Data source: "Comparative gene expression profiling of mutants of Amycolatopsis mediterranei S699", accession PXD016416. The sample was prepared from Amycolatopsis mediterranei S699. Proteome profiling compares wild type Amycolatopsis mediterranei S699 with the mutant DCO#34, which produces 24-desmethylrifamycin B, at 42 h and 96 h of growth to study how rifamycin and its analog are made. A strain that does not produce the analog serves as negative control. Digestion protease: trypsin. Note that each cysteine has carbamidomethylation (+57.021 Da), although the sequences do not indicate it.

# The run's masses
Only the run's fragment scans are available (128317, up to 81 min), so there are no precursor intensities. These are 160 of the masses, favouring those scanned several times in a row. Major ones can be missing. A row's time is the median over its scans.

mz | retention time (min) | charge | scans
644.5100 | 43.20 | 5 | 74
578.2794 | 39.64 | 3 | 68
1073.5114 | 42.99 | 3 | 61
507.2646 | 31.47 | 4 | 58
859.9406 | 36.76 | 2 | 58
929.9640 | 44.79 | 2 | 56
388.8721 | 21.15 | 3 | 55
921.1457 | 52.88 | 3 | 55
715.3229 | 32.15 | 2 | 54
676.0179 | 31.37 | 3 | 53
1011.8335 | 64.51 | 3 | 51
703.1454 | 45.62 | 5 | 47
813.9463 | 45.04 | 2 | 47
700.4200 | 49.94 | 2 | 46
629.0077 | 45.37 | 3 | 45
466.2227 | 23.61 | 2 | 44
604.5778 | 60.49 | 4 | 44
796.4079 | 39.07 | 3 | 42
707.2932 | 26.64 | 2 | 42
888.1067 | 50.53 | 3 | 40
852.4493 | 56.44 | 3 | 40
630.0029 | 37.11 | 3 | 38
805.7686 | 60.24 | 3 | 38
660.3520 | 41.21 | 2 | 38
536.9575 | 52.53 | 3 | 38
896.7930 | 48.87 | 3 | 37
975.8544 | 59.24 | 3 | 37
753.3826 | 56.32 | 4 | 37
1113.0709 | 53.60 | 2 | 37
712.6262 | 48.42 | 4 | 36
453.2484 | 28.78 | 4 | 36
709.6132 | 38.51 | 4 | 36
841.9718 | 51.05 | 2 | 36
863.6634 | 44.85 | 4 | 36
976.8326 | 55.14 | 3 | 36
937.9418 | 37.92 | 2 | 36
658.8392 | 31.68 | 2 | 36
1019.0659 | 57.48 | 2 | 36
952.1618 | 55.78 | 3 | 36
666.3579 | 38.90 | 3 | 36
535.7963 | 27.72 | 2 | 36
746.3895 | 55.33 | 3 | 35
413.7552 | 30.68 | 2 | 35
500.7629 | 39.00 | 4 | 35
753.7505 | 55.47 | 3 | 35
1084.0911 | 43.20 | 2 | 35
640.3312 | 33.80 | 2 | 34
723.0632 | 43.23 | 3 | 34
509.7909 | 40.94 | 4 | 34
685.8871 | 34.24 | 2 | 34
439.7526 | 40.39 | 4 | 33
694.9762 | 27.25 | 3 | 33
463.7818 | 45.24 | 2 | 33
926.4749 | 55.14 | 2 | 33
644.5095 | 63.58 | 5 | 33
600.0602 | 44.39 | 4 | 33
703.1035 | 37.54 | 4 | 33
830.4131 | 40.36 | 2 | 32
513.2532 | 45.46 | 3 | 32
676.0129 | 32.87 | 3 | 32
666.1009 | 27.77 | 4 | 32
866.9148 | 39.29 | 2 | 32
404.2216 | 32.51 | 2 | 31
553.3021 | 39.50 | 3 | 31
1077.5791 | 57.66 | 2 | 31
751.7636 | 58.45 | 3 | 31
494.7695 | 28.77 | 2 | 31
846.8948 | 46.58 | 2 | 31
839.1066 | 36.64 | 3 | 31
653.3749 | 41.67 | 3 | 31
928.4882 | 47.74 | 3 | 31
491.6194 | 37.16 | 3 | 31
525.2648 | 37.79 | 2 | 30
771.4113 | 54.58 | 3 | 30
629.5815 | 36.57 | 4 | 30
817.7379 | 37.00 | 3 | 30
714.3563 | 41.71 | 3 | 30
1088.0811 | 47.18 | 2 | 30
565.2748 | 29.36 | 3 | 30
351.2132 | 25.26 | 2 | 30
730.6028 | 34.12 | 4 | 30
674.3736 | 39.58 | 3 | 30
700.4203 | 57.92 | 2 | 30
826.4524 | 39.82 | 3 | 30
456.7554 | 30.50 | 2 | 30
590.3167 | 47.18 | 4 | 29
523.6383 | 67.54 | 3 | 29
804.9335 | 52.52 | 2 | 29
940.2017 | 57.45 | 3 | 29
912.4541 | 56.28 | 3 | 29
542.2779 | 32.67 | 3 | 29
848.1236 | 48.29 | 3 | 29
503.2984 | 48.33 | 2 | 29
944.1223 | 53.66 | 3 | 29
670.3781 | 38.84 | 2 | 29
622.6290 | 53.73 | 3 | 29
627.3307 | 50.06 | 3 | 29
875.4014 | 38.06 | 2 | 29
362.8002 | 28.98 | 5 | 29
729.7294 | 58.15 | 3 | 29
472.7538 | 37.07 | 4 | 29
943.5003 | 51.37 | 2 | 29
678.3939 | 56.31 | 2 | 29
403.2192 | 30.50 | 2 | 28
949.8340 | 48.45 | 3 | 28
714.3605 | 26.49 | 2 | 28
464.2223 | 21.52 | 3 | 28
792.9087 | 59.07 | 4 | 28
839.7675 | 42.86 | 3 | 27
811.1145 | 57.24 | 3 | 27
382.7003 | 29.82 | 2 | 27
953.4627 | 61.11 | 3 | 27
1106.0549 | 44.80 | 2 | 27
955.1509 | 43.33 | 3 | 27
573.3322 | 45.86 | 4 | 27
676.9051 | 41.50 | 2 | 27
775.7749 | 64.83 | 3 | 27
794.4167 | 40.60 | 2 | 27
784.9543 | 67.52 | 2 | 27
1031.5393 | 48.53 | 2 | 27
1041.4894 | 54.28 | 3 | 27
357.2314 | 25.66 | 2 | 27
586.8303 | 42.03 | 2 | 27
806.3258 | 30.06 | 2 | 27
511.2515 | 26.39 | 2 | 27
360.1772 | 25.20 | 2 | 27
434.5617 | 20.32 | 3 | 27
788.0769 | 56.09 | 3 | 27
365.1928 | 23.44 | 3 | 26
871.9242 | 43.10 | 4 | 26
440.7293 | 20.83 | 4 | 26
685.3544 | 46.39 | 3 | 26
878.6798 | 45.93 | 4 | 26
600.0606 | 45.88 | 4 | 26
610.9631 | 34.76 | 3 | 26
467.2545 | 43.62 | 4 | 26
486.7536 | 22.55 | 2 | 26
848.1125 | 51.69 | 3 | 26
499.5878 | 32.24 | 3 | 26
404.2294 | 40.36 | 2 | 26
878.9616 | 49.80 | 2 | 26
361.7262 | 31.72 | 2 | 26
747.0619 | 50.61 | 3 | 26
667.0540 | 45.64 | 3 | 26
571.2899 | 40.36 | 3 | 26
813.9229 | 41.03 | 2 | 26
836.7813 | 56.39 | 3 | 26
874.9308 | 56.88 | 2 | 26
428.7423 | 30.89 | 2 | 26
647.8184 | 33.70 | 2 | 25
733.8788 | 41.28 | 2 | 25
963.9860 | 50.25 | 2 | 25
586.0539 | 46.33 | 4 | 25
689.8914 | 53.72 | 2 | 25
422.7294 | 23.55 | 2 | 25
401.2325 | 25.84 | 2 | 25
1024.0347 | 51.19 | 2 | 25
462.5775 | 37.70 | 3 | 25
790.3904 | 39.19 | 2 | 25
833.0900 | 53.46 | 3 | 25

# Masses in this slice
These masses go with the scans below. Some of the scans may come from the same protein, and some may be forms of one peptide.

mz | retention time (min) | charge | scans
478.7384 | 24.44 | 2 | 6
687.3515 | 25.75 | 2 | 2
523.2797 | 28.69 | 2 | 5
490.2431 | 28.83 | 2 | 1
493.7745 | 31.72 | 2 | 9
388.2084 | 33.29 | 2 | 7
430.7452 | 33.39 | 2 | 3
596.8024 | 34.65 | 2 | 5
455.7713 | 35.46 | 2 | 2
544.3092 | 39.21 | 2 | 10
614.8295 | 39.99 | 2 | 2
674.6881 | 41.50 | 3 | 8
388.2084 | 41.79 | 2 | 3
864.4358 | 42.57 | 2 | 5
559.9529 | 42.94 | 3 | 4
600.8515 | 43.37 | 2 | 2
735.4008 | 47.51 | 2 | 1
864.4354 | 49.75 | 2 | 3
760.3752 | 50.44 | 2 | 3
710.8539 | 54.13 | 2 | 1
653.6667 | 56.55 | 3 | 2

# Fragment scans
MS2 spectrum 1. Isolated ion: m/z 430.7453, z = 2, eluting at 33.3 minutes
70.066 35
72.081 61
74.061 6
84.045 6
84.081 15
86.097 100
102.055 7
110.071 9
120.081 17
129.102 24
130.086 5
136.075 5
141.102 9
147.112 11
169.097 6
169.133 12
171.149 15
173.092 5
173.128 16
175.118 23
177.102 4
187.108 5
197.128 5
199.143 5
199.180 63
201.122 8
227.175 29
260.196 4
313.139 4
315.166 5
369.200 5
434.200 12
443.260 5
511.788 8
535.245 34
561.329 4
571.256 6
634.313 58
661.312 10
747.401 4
Matched peaks:
175.118 y1 +R
434.200 y4 +GSD
535.245 y5 +T
634.313 y6 +V
747.401 y7 +I
227.175 b2 +LI
199.180 a2
173.128 VT-CO internal
201.122 VT internal
72.081 Imm-V
74.061 Imm-T
86.097 Imm-L/I
Proposed peptide: LIVTGSDR [99%]

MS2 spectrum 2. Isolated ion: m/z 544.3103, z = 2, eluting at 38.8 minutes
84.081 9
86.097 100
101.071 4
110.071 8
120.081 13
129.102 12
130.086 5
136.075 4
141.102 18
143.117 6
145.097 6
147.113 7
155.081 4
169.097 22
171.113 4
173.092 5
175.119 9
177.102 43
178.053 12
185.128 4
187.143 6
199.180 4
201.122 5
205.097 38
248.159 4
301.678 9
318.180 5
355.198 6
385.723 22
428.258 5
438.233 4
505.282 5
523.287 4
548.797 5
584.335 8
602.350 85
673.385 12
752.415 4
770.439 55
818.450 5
Matched peaks:
147.113 y1 +K
248.159 y2 +T
602.350 y6
301.678 y6++
673.385 y7 +A
770.439 y8 +P
385.723 y8++
205.097 b2 +GF
318.180 b3 +L
129.102 y1-H2O
130.086 y1-NH3
584.335 y6-H2O
177.102 a2
141.102 PA-CO internal
155.081 PG internal
169.097 PA internal
201.122 TV internal
355.198 PGTV internal
523.287 PAPGTV internal
84.081 Imm-K-NH3
86.097 Imm-L/I
120.081 Imm-F
Proposed peptide: GFLPAPGTVTK [99%]

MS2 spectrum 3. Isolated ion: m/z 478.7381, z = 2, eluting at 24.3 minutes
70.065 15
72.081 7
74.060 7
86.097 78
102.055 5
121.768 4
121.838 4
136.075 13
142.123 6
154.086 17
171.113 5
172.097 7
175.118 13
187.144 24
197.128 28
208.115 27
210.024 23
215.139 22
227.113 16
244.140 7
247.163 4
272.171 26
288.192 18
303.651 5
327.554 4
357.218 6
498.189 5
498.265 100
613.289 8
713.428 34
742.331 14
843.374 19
Matched peaks:
175.118 y1 +R
272.171 y2 +P
498.265 y4 +PE
613.289 y5 +D
742.331 y6 +E
843.374 y7 +T
215.139 b2 +IT
197.128 b2-H2O
187.144 a2
70.065 Imm-P
74.060 Imm-T
86.097 Imm-L/I
102.055 Imm-E
Proposed peptide: ITEDPEPR [99%]

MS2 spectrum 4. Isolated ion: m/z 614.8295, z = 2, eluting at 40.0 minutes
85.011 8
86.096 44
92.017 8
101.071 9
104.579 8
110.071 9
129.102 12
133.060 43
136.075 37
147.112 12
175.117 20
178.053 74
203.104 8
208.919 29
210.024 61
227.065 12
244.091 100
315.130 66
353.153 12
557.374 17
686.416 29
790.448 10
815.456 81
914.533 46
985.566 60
Matched peaks:
175.117 y1 +R
557.374 y5
686.416 y6 +E
815.456 y7 +E
914.533 y8 +V
985.566 y9 +A
244.091 b2 +DQ
315.130 b3 +A
227.065 b2-NH3
86.096 Imm-L/I
101.071 Imm-Q
Proposed peptide: DQAVEELAVVR [99%]

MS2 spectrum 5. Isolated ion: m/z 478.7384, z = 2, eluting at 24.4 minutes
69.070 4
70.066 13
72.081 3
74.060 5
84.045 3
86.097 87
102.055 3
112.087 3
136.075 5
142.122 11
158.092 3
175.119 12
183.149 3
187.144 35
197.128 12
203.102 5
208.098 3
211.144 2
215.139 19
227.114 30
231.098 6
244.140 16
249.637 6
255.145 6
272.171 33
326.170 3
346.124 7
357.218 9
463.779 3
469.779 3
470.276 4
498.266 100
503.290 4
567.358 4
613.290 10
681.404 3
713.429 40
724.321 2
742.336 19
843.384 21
Same precursor as scan 3 and at about the same time. The peaks in common include scan 3's b2, y1, y2, y4, y5, y6 and y7.
Matched peaks:
175.119 y1 +R
272.171 y2 +P
498.266 y4 +PE
249.637 y4++
613.290 y5 +D
742.336 y6 +E
843.384 y7 +T
215.139 b2 +IT
158.092 y1-NH3
255.145 y2-NH3
724.321 y6-H2O
197.128 b2-H2O
326.170 b3-H2O
187.144 a2
203.102 TE-CO internal
231.098 TE internal
346.124 TED internal
70.066 Imm-P
74.060 Imm-T
84.045 Imm-E-H2O
86.097 Imm-L/I
102.055 Imm-E
112.087 Imm-R-NH3
Proposed peptide: ITEDPEPR [99%]
Likely co-fragmented peptide: SRPIINTR [z=2] - b2 244.140, y4 503.290, b5 567.358, b6 681.404, y6 713.429

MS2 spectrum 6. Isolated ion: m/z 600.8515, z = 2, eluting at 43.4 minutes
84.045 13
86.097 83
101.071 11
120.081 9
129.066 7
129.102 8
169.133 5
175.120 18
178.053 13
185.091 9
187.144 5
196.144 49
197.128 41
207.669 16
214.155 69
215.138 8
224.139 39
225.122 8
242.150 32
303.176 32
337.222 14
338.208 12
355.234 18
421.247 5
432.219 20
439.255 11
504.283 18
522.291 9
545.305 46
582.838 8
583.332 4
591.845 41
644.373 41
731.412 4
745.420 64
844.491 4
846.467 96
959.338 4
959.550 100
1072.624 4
Matched peaks:
175.120 y1 +R
303.176 y3 +GA
432.219 y4 +E
545.305 y5 +I
644.373 y6 +V
745.420 y7 +T
846.467 y8 +T
959.550 y9 +L
1072.624 y10 +L
242.150 b2 +QL
355.234 b3 +L
224.139 b2-H2O
225.122 b2-NH3
337.222 b3-H2O
338.208 b3-NH3
439.255 b4-NH3
101.071 a1
214.155 a2
591.845 precursor-H2O++
129.066 GA internal
187.144 LT-CO internal
197.128 LT-H2O internal
215.138 LT internal
84.045 Imm-E-H2O
86.097 Imm-L/I
Proposed peptide: QLLTTVIEGAR [99%]

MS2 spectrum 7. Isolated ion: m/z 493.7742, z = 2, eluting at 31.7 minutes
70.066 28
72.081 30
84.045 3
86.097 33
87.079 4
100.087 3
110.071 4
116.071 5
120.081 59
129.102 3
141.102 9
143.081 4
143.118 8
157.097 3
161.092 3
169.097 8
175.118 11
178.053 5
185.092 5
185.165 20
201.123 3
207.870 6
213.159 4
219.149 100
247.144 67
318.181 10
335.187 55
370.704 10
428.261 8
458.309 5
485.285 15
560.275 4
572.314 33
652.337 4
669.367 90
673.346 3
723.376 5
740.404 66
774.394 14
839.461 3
Matched peaks:
175.118 y1 +R
428.261 y4 +PGV
485.285 y5 +G
572.314 y6 +S
669.367 y7 +P
335.187 y7++
740.404 y8 +A
370.704 y8++
247.144 b2 +FV
318.181 b3 +A
652.337 y7-NH3
723.376 y8-NH3
219.149 a2
129.102 GV-CO internal
141.102 AP-CO internal
157.097 GV internal
169.097 AP internal
185.092 PS internal
70.066 Imm-P
72.081 Imm-V
120.081 Imm-F
Proposed peptide: FVAPSGPGVR [99%]

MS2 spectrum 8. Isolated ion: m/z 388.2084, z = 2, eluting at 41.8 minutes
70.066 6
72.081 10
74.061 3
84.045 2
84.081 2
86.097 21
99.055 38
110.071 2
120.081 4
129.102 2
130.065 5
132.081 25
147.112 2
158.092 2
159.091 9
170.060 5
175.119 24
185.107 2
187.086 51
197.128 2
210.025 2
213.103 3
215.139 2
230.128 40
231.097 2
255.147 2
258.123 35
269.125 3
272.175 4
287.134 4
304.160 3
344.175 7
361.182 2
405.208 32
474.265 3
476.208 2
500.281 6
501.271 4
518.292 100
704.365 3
Matched peaks:
147.112 y1 +K
405.208 y5
518.292 y6 +I
258.123 b2 +WA
129.102 y1-H2O
500.281 y6-H2O
501.271 y6-NH3
230.128 a2
84.081 Imm-K-NH3
86.097 Imm-L/I
159.091 Imm-W
Proposed peptide: WAIGGSGK [90%]

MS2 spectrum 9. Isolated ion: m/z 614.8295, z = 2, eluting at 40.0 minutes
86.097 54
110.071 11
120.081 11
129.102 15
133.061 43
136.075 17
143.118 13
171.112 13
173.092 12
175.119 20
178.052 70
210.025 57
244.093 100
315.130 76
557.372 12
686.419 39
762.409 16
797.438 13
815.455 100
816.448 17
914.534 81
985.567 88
The same precursor as scan 4 and at about the same time. Shared peaks include that scan's b2, b3, y1, y5, y6, y7, y8 and y9.
Matched peaks:
175.119 y1 +R
557.372 y5
686.419 y6 +E
815.455 y7 +E
914.534 y8 +V
985.567 y9 +A
244.093 b2 +DQ
315.130 b3 +A
143.118 AV-CO internal
171.112 AV internal
86.097 Imm-L/I
Proposed peptide: DQAVEELAVVR [99%]

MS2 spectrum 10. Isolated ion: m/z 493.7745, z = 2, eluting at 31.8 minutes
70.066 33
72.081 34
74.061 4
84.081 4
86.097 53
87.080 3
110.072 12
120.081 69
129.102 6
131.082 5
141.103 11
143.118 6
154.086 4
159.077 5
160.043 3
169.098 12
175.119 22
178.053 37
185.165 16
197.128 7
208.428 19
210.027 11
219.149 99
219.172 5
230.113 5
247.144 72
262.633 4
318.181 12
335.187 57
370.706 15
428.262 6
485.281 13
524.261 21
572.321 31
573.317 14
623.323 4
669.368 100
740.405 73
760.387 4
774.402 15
The same precursor as scan 7 and at about the same time. The peaks in common include scan 7's y1, y4, y5, y6, y7, y7++, y8 and y8++.
Matched peaks:
175.119 y1 +R
428.262 y4 +PGV
485.281 y5 +G
572.321 y6 +S
669.368 y7 +P
335.187 y7++
740.405 y8 +A
370.706 y8++
247.144 b2 +FV
318.181 b3 +A
219.149 a2
141.103 AP-CO internal
169.098 AP internal
70.066 Imm-P
72.081 Imm-V
120.081 Imm-F
Proposed peptide: FVAPSGPGVR [99%]

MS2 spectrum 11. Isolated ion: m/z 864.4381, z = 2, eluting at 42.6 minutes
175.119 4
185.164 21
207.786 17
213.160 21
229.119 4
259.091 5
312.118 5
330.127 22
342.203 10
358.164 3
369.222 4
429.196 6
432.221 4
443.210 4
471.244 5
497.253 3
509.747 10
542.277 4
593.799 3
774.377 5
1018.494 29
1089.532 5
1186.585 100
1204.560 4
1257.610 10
Matched peaks:
175.119 y1 +R
432.221 y3 +EQ
774.377 y6 +LND
1018.494 y8 +PF
509.747 y8++
1089.532 y9 +A
1186.585 y10 +P
593.799 y10++
213.160 b2 +LV
342.203 b3 +E
471.244 b4 +E
542.277 b5 +A
185.164 a2
229.119 VE internal
259.091 EE internal
312.118 EEA-H2O internal
330.127 EEA internal
429.196 VEEA internal
Proposed peptide: LVEEAPAPFLNDEQR [99%]

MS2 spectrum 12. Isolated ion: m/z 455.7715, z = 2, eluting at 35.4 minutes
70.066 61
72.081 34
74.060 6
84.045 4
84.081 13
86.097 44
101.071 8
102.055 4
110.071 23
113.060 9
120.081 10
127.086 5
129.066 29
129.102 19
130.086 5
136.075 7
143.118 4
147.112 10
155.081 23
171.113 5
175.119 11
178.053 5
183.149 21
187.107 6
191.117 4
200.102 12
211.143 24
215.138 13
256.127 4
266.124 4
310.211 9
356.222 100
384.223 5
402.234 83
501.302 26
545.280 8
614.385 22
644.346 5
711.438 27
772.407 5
Matched peaks:
147.112 y1 +K
402.234 y4 +PGT
501.302 y5 +V
614.385 y6 +L
711.438 y7 +P
356.222 y7++
129.066 b2 +AG
200.102 b3 +A
129.102 y1-H2O
130.086 y1-NH3
384.223 y4-H2O
101.071 a2
127.086 PG-CO internal
155.081 PG internal
183.149 PL-CO internal
211.143 PL internal
256.127 PGT internal
310.211 PLV internal
70.066 Imm-P
72.081 Imm-V
74.060 Imm-T
84.081 Imm-K-NH3
86.097 Imm-L/I
Proposed peptide: AGAPLVPGTK [99%]

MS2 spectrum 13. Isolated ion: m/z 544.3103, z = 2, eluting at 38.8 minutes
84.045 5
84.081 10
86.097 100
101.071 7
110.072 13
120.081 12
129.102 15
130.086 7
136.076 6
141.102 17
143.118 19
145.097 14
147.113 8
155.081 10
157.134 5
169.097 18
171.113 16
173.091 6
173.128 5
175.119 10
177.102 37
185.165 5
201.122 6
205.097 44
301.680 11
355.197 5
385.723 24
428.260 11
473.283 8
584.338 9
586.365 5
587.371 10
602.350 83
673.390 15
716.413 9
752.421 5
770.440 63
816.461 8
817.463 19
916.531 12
Same precursor as scan 2 and at about the same time. The peaks in common include scan 2's b2, y1, y6, y6++, y7, y8 and y8++.
Matched peaks:
147.113 y1 +K
602.350 y6
301.680 y6++
673.390 y7 +A
770.440 y8 +P
385.723 y8++
205.097 b2 +GF
129.102 y1-H2O
130.086 y1-NH3
584.338 y6-H2O
177.102 a2
141.102 PA-CO internal
155.081 PG internal
169.097 PA internal
173.128 TV-CO internal
201.122 TV internal
355.197 PGTV internal
84.081 Imm-K-NH3
86.097 Imm-L/I
120.081 Imm-F
Proposed peptide: GFLPAPGTVTK [99%]

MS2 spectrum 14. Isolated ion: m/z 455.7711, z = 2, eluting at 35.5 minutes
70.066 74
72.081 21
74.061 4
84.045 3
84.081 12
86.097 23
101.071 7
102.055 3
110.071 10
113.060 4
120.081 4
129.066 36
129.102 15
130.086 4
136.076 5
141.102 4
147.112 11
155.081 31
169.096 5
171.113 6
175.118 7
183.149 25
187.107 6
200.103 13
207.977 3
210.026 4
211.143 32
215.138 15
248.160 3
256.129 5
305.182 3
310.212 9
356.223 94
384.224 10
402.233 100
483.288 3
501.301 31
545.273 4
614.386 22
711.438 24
The same precursor as scan 12 and at about the same time. Recurring here: that scan's b2, b3, y1, y4, y5, y6, y7 and y7++.
Matched peaks:
147.112 y1 +K
248.160 y2 +T
305.182 y3 +G
402.233 y4 +P
501.301 y5 +V
614.386 y6 +L
711.438 y7 +P
356.223 y7++
129.066 b2 +AG
200.103 b3 +A
129.102 y1-H2O
130.086 y1-NH3
384.224 y4-H2O
483.288 y5-H2O
101.071 a2
141.102 AP-CO internal
155.081 PG internal
169.096 AP internal
183.149 PL-CO internal
211.143 PL internal
256.129 PGT internal
310.212 PLV internal
70.066 Imm-P
72.081 Imm-V
74.061 Imm-T
84.081 Imm-K-NH3
86.097 Imm-L/I
Proposed peptide: AGAPLVPGTK [99%]

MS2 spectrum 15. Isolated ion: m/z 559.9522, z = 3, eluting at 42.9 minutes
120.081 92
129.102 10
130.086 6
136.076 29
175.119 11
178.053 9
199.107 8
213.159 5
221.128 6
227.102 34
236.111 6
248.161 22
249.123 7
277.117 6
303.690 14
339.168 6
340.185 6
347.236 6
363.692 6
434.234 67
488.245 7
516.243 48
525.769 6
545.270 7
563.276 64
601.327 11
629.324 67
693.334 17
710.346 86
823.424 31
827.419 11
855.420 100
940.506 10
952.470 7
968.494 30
Matched peaks:
175.119 y1 +R
434.234 y4 +SAT
563.276 y5 +E
710.346 y6 +F
823.424 y7 +L
952.470 y8 +E
516.243 b4
629.324 b5 +I
363.692 b6++ +P
855.420 b7 +E
968.494 b8 +L
545.270 y5-H2O
488.245 a4
601.327 a5
827.419 a7
940.506 a8
199.107 PE-CO internal
227.102 PE internal
249.123 FE-CO internal
277.117 FE internal
340.185 EIP internal
120.081 Imm-F
Proposed peptide: TREEIPELFESATR [99%]

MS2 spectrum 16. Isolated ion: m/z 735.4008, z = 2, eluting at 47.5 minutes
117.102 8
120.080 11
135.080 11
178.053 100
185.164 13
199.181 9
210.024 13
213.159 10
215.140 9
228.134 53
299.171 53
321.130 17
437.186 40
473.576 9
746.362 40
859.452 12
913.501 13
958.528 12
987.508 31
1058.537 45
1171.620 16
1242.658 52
Matched peaks:
746.362 y6
859.452 y7 +L
987.508 y8 +Q
1058.537 y9 +A
1171.620 y10 +L
1242.658 y11 +A
228.134 b2 +VQ
299.171 b3 +A
Proposed peptide: VQALAQLAELEER [99%]

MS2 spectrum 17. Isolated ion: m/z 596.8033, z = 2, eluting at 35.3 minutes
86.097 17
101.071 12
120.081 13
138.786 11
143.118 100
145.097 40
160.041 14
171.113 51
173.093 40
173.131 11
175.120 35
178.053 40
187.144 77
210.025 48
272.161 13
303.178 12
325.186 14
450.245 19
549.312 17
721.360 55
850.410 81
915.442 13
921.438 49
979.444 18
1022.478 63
Matched peaks:
175.120 y1 +R
303.178 y3 +GA
450.245 y4 +F
549.312 y5 +V
721.360 y7 +GD
850.410 y8 +E
921.438 y9 +A
1022.478 y10 +T
171.113 b2 +AV
272.161 b3 +T
325.186 b4-H2O
143.118 a2
145.097 TA-CO internal
173.093 TA internal
120.081 Imm-F
Proposed peptide: AVTAEGDVFGAR [99%]

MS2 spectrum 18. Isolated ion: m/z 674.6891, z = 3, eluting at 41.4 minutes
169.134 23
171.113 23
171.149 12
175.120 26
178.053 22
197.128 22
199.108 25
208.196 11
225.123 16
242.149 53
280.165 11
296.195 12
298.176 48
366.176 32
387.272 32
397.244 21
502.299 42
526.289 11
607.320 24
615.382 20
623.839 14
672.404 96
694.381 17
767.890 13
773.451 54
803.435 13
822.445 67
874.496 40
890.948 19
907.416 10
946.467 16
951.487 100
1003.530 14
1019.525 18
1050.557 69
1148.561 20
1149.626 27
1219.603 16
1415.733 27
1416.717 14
Matched peaks:
175.120 y1 +R
387.272 y3 +LV
502.299 y4 +D
615.382 y5 +L
672.404 y6 +G
773.451 y7 +T
874.496 y8 +T
1003.530 y9 +E
1219.603 y11 +SE
1415.733 y13 +PV
890.948 y16++ +VEH
242.149 b2 +LQ
607.320 b5 +VEH
803.435 b7 +PV
1019.525 b9 +SE
1148.561 b10 +E
767.890 y14-H2O++
946.467 y17-NH3++
225.123 b2-NH3
169.134 PV-CO internal
171.113 GL internal
197.128 PV internal
366.176 VEH internal
Proposed peptide: LQVEHPVSEETTGLDLVR [99%]

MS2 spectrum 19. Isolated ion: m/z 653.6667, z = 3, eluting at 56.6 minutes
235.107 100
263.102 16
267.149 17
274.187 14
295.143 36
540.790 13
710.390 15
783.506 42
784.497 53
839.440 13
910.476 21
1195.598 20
Matched peaks:
274.187 y2 +VR
710.390 y6
839.440 y7 +E
910.476 y8 +A
540.790 y10++ +GL
1195.598 y11 +D
263.102 b2 +DF
235.107 a2
Proposed peptide: DFTSSLLDGLAEHVAEVR [90%]

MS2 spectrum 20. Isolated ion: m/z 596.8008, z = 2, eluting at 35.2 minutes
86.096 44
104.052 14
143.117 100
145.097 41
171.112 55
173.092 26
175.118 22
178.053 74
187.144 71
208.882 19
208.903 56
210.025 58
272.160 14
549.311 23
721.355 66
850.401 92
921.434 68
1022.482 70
Same precursor as scan 17 and at about the same time. Recurring here: that scan's b2, b3, y1, y5, y7, y8, y9 and y10.
Matched peaks:
175.118 y1 +R
549.311 y5
721.355 y7 +GD
850.401 y8 +E
921.434 y9 +A
1022.482 y10 +T
171.112 b2 +AV
272.160 b3 +T
143.117 a2
145.097 TA-CO internal
173.092 TA internal
Proposed peptide: AVTAEGDVFGAR [99%]

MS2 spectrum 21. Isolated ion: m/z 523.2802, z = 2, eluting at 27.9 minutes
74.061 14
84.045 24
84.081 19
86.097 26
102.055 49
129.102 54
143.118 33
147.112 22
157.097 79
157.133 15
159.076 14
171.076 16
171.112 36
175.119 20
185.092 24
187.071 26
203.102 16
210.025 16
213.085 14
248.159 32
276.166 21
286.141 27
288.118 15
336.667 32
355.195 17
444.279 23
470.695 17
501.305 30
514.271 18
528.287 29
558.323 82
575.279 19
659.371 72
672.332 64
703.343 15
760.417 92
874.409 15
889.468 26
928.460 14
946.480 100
Matched peaks:
147.112 y1 +K
248.159 y2 +T
444.279 y4 +PV
501.305 y5 +G
558.323 y6 +G
659.371 y7 +T
760.417 y8 +T
889.468 y9 +E
946.480 y10 +G
157.097 b2 +VG
286.141 b3 +E
928.460 y10-H2O
129.102 a2
514.271 precursor-H2O++
159.076 TG internal
185.092 TT-H2O internal
187.071 GE internal
203.102 TT internal
288.118 GET internal
355.195 GPVT internal
74.061 Imm-T
84.045 Imm-E-H2O
84.081 Imm-K-NH3
102.055 Imm-E
Proposed peptide: VGETTGGPVTK [99%]

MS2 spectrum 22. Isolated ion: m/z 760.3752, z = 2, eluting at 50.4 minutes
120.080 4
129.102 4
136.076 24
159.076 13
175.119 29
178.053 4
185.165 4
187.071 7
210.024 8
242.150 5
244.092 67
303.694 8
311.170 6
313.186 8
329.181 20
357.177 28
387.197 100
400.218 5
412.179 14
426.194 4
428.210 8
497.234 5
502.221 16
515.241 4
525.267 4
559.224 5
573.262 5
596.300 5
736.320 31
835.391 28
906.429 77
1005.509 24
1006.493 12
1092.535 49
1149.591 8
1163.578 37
Matched peaks:
175.119 y1 +R
387.197 y3 +PD
502.221 y4 +D
573.262 y5 +A
736.320 y6 +Y
835.391 y7 +V
906.429 y8 +A
1005.509 y9 +V
1092.535 y10 +S
1163.578 y11 +A
187.071 b2 +DA
244.092 b3 +G
357.177 b4 +L
428.210 b5 +A
515.241 b6 +S
497.234 b6-H2O
596.300 b7-H2O
159.076 a2
329.181 a4
400.218 a5
242.150 AGL internal
313.186 AGLA internal
136.076 Imm-Y
Proposed peptide: DAGLASVAVYADPDR [99%]

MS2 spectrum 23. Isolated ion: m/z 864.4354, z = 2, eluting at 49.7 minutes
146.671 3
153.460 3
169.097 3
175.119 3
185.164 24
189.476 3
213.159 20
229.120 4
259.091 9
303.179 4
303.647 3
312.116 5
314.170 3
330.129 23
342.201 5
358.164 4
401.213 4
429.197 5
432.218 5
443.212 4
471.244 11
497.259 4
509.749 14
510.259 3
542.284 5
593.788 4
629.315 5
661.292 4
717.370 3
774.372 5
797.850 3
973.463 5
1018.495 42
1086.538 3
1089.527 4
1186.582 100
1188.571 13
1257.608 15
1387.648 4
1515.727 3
Same precursor as scan 11, but 7 min later. The peaks in common include that scan's y1, y3, y6, y8, y8++, y9, y10 and y10++.
Matched peaks:
175.119 y1 +R
303.179 y2 +Q
432.218 y3 +E
661.292 y5 +ND
774.372 y6 +L
1018.495 y8 +PF
509.749 y8++
1089.527 y9 +A
1186.582 y10 +P
593.788 y10++
1257.608 y11 +A
629.315 y11++
213.159 b2 +LV
342.201 b3 +E
471.244 b4 +E
542.284 b5 +A
185.164 a2
169.097 AP internal
229.120 VE internal
259.091 EE internal
312.116 EEA-H2O internal
330.129 EEA internal
429.197 VEEA internal
Proposed peptide: LVEEAPAPFLNDEQR [99%]

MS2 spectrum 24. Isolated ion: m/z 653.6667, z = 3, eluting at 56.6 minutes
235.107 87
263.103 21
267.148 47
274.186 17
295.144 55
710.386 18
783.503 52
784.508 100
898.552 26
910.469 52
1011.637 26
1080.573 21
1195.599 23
Same precursor as scan 19 and at about the same time. Recurring here: scan 19's b2, y2, y6, y8 and y11.
Matched peaks:
274.186 y2 +VR
710.386 y6
910.469 y8 +AE
1080.573 y10 +GL
1195.599 y11 +D
263.103 b2 +DF
235.107 a2
Proposed peptide: DFTSSLLDGLAEHVAEVR [90%]

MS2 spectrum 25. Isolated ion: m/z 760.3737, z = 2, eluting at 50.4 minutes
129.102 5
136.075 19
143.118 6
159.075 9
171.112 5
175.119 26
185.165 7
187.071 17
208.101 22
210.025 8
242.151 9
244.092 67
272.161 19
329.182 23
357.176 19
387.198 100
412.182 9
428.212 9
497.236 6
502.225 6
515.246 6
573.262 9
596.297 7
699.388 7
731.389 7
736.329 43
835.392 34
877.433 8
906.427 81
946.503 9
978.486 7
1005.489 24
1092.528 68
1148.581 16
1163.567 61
The same precursor as scan 22 and at about the same time. Shared peaks include scan 22's y4, y5, y6, y7, y8, y9, y10 and y11.
Matched peaks:
175.119 y1 +R
387.198 y3 +PD
502.225 y4 +D
573.262 y5 +A
736.329 y6 +Y
835.392 y7 +V
906.427 y8 +A
1005.489 y9 +V
1092.528 y10 +S
1163.567 y11 +A
187.071 b2 +DA
244.092 b3 +G
357.176 b4 +L
428.212 b5 +A
515.246 b6 +S
497.236 b6-H2O
596.297 b7-H2O
159.075 a2
329.182 a4
143.118 GL-CO internal
171.112 GL internal
242.151 AGL internal
272.161 LAS internal
136.075 Imm-Y
Proposed peptide: DAGLASVAVYADPDR [99%]

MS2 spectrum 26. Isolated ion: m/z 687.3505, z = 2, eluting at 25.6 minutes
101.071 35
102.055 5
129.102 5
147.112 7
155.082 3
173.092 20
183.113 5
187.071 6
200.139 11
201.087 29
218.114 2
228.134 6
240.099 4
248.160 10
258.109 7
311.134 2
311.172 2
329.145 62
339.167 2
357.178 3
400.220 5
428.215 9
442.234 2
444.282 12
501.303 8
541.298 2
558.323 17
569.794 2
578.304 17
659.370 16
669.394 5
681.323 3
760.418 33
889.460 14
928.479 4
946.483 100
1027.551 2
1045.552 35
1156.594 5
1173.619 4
Relative to scan 21, the neutral mass is about 328.14 Da heavier. Shared peaks include that scan's y2, y4, y5, y6, y7, y8, y9 and y10.
Matched peaks:
147.112 y1 +K
248.160 y2 +T
444.282 y4 +PV
501.303 y5 +G
558.323 y6 +G
659.370 y7 +T
760.418 y8 +T
889.460 y9 +E
946.483 y10 +G
1045.552 y11 +V
1173.619 y12 +Q
201.087 b2 +AE
329.145 b3 +Q
428.215 b4 +V
129.102 y1-H2O
541.298 y6-NH3
928.479 y10-H2O
578.304 y12-H2O++
311.134 b3-H2O
173.092 a2
400.220 a4
155.082 GP internal
187.071 GE internal
200.139 QV-CO internal
228.134 QV internal
240.099 EQ-H2O internal
258.109 EQ internal
311.172 GGPV internal
339.167 EQV-H2O internal
357.178 EQV internal
101.071 Imm-Q
102.055 Imm-E
Proposed peptide: AEQVGETTGGPVTK [99%]

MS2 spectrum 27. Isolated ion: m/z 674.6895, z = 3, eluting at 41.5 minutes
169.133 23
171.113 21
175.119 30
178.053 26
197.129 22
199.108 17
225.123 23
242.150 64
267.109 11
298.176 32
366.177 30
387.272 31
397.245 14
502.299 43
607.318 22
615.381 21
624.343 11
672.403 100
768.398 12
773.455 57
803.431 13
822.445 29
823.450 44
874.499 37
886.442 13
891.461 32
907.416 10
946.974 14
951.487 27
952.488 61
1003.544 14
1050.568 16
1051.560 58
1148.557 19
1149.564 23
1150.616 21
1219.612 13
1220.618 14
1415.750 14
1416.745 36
Same precursor as scan 18 and at about the same time. Recurring here: that scan's y4, y5, y6, y7, y8, y9, y11 and y13.
Matched peaks:
175.119 y1 +R
387.272 y3 +LV
502.299 y4 +D
615.381 y5 +L
672.403 y6 +G
773.455 y7 +T
874.499 y8 +T
1003.544 y9 +E
1219.612 y11 +SE
1415.750 y13 +PV
242.150 b2 +LQ
607.318 b5 +VEH
803.431 b7 +PV
1148.557 b10 +SEE
768.398 y14-NH3++
225.123 b2-NH3
169.133 PV-CO internal
171.113 GL internal
197.129 PV internal
267.109 EH internal
366.177 VEH internal
1149.564 b10 iso1
1220.618 y11 iso1
Proposed peptide: LQVEHPVSEETTGLDLVR [99%]

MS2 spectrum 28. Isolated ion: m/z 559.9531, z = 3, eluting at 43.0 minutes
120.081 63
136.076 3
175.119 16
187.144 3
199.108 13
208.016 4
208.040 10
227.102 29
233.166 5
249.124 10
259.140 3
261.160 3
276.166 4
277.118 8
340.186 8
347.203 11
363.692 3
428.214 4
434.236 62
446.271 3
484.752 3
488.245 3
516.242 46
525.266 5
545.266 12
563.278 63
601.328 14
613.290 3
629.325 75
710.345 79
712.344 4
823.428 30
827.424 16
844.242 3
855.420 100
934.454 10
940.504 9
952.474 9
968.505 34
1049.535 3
Same precursor as scan 15 and at about the same time. Recurring here: scan 15's b7, b8, y1, y4, y5, y6, y7 and y8.
Matched peaks:
175.119 y1 +R
276.166 y2 +T
347.203 y3 +A
434.236 y4 +S
563.278 y5 +E
710.345 y6 +F
823.428 y7 +L
952.474 y8 +E
1049.535 y9 +P
525.266 y9++
516.242 b4
629.325 b5 +I
363.692 b6++ +P
855.420 b7 +E
428.214 b7++
968.505 b8 +L
484.752 b8++
259.140 y2-NH3
545.266 y5-H2O
934.454 y8-H2O
488.245 a4
601.328 a5
827.424 a7
940.504 a8
199.108 PE-CO internal
227.102 PE internal
233.166 LF-CO internal
249.124 FE-CO internal
261.160 LF internal
277.118 FE internal
340.186 EIP internal
120.081 Imm-F
Proposed peptide: TREEIPELFESATR [99%]

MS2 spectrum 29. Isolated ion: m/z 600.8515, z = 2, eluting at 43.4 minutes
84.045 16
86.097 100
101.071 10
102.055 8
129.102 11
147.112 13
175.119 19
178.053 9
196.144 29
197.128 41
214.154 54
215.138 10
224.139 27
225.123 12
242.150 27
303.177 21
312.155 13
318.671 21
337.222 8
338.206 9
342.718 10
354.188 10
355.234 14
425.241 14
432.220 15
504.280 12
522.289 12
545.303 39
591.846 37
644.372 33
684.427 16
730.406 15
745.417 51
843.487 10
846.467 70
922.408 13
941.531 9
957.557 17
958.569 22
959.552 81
Same precursor as scan 6 and at about the same time. Recurring here: scan 6's y1, y3, y4, y5, y6, y7, y8 and y9.
Matched peaks:
175.119 y1 +R
303.177 y3 +GA
432.220 y4 +E
545.303 y5 +I
644.372 y6 +V
745.417 y7 +T
846.467 y8 +T
959.552 y9 +L
242.150 b2 +QL
355.234 b3 +L
224.139 b2-H2O
225.123 b2-NH3
337.222 b3-H2O
338.206 b3-NH3
101.071 a1
214.154 a2
591.846 precursor-H2O++
197.128 LT-H2O internal
215.138 LT internal
84.045 Imm-E-H2O
86.097 Imm-L/I
102.055 Imm-E
Proposed peptide: QLLTTVIEGAR [99%]

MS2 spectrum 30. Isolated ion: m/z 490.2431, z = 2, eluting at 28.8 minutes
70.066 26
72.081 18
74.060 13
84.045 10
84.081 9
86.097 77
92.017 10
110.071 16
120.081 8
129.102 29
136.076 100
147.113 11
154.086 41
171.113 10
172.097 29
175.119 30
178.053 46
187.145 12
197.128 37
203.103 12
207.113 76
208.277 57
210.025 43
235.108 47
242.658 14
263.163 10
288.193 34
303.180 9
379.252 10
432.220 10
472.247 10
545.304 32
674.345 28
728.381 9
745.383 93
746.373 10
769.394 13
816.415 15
Matched peaks:
175.119 y1 +R
303.180 y3 +GA
432.220 y4 +E
545.304 y5 +L
674.345 y6 +E
745.383 y7 +A
816.415 y8 +A
235.108 b2 +YA
207.113 a2
84.045 Imm-E-H2O
86.097 Imm-L/I
136.076 Imm-Y
Proposed peptide: YAAELEGAR [90%]

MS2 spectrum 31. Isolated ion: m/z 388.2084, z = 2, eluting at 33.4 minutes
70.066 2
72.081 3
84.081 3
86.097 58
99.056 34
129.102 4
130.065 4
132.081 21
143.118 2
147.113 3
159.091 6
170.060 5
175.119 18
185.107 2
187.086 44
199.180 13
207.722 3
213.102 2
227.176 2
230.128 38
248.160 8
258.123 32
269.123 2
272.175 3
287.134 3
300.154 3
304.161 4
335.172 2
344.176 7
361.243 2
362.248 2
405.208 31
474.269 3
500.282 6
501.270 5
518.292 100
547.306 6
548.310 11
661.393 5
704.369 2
Same precursor as scan 8, but 8 min earlier. Recurring here: scan 8's b2, y1, y5 and y6.
Matched peaks:
147.113 y1 +K
405.208 y5
518.292 y6 +I
258.123 b2 +WA
129.102 y1-H2O
500.282 y6-H2O
501.270 y6-NH3
230.128 a2
84.081 Imm-K-NH3
86.097 Imm-L/I
159.091 Imm-W
Proposed peptide: WAIGGSGK [90%]

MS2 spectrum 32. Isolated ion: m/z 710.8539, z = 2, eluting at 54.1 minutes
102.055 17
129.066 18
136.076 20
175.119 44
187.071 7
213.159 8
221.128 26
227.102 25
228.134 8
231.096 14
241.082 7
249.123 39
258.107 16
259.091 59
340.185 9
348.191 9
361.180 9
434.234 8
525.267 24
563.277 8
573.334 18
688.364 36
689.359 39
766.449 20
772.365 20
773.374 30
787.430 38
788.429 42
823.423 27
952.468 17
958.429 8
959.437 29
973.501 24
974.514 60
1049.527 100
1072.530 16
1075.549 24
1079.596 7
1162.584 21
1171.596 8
Against scan 15, this peptide measures about 257.14 Da lighter. Recurring here: that scan's y1, y4, y5, y7 and y8.
Matched peaks:
175.119 y1 +R
434.234 y4 +SAT
563.277 y5 +E
823.423 y7 +LF
952.468 y8 +E
1049.527 y9 +P
525.267 y9++
259.091 b2 +EE
241.082 b2-H2O
102.055 a1
231.096 a2
340.185 EIP internal
Proposed peptide: EEIPELFESATR [99%]
Likely co-fragmented peptide: AGESTWVDIVADR [z=2] - b2 129.066, b3 258.107, y3 361.180, y5 573.334, y6 688.364, y7 787.430, b9 959.437, y8 973.501

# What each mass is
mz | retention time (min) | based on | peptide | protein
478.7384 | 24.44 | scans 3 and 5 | ITEDPEPR | Biotin-dependent acyl-coenzyme A carboxylase alpha3 subunit (A0A9R0U6B7)
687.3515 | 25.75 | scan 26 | AEQVGETTGGPVTK | Biotin-dependent acyl-coenzyme A carboxylase alpha3 subunit (A0A9R0U6B7)
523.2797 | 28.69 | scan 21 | VGETTGGPVTK | Biotin-dependent acyl-coenzyme A carboxylase alpha3 subunit (A0A9R0U6B7)
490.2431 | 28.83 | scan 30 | YAAELEGAR | smc
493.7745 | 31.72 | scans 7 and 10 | FVAPSGPGVR | Biotin-dependent acyl-coenzyme A carboxylase alpha3 subunit (A0A9R0U6B7)
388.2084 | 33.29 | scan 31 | WAIGGSGK | smc
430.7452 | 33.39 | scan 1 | LIVTGSDR | Biotin-dependent acyl-coenzyme A carboxylase alpha3 subunit (A0A9R0U6B7)
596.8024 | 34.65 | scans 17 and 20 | AVTAEGDVFGAR | smc
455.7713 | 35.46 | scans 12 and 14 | AGAPLVPGTK | Biotin-dependent acyl-coenzyme A carboxylase alpha3 subunit (A0A9R0U6B7)
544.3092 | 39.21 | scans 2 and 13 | GFLPAPGTVTK | Biotin-dependent acyl-coenzyme A carboxylase alpha3 subunit (A0A9R0U6B7)
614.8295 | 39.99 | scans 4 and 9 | DQAVEELAVVR | smc
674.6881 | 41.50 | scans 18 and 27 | LQVEHPVSEETTGLDLVR | Biotin-dependent acyl-coenzyme A carboxylase alpha3 subunit (A0A9R0U6B7)
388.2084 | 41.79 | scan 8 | WAIGGSGK | smc
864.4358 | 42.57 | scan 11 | LVEEAPAPFLNDEQR | Biotin-dependent acyl-coenzyme A carboxylase alpha3 subunit (A0A9R0U6B7)
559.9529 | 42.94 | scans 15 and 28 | TREEIPELFESATR | Biotin-dependent acyl-coenzyme A carboxylase alpha3 subunit (A0A9R0U6B7)
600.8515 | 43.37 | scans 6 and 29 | QLLTTVIEGAR | Vitamin-B12 independent methionine synthase (A0A9R0U712)
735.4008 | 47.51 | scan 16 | VQALAQLAELEER | smc
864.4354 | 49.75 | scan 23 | LVEEAPAPFLNDEQR | Biotin-dependent acyl-coenzyme A carboxylase alpha3 subunit (A0A9R0U6B7)
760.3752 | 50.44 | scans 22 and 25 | DAGLASVAVYADPDR | Biotin-dependent acyl-coenzyme A carboxylase alpha3 subunit (A0A9R0U6B7)
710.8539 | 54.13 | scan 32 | EEIPELFESATR | Biotin-dependent acyl-coenzyme A carboxylase alpha3 subunit (A0A9R0U6B7)
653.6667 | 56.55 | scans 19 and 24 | DFTSSLLDGLAEHVAEVR | Vitamin-B12 independent methionine synthase (A0A9R0U712)

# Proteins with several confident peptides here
- Scans 1, 2, 3, 5, 7, 10, 11, 12, 13, 14, 15, 18, 21, 22, 23, 25, 26, 27, 28 and 32: 12 peptides of Biotin-dependent acyl-coenzyme A carboxylase alpha3 subunit (RAM_04760, A0A9R0U6B7). These scans cover residues 2-15, 34-48, 137-146, 184-197, 249-263, 304-321, 334-341, 357-377 and 399-406 of its 599 residues.
- Scans 4, 8, 9, 16, 17, 20, 30 and 31: 5 peptides of Chromosome partition protein Smc (smc, A0A9R0U792). These scans cover residues 634-653, 681-689, 749-761 and 780-790 of its 1200 residues.
- Scans 6, 19, 24 and 29: 2 peptides of Vitamin-B12 independent methionine synthase (RAM_08470, A0A9R0U712). These scans cover residues 124-141 and 184-194 of its 329 residues.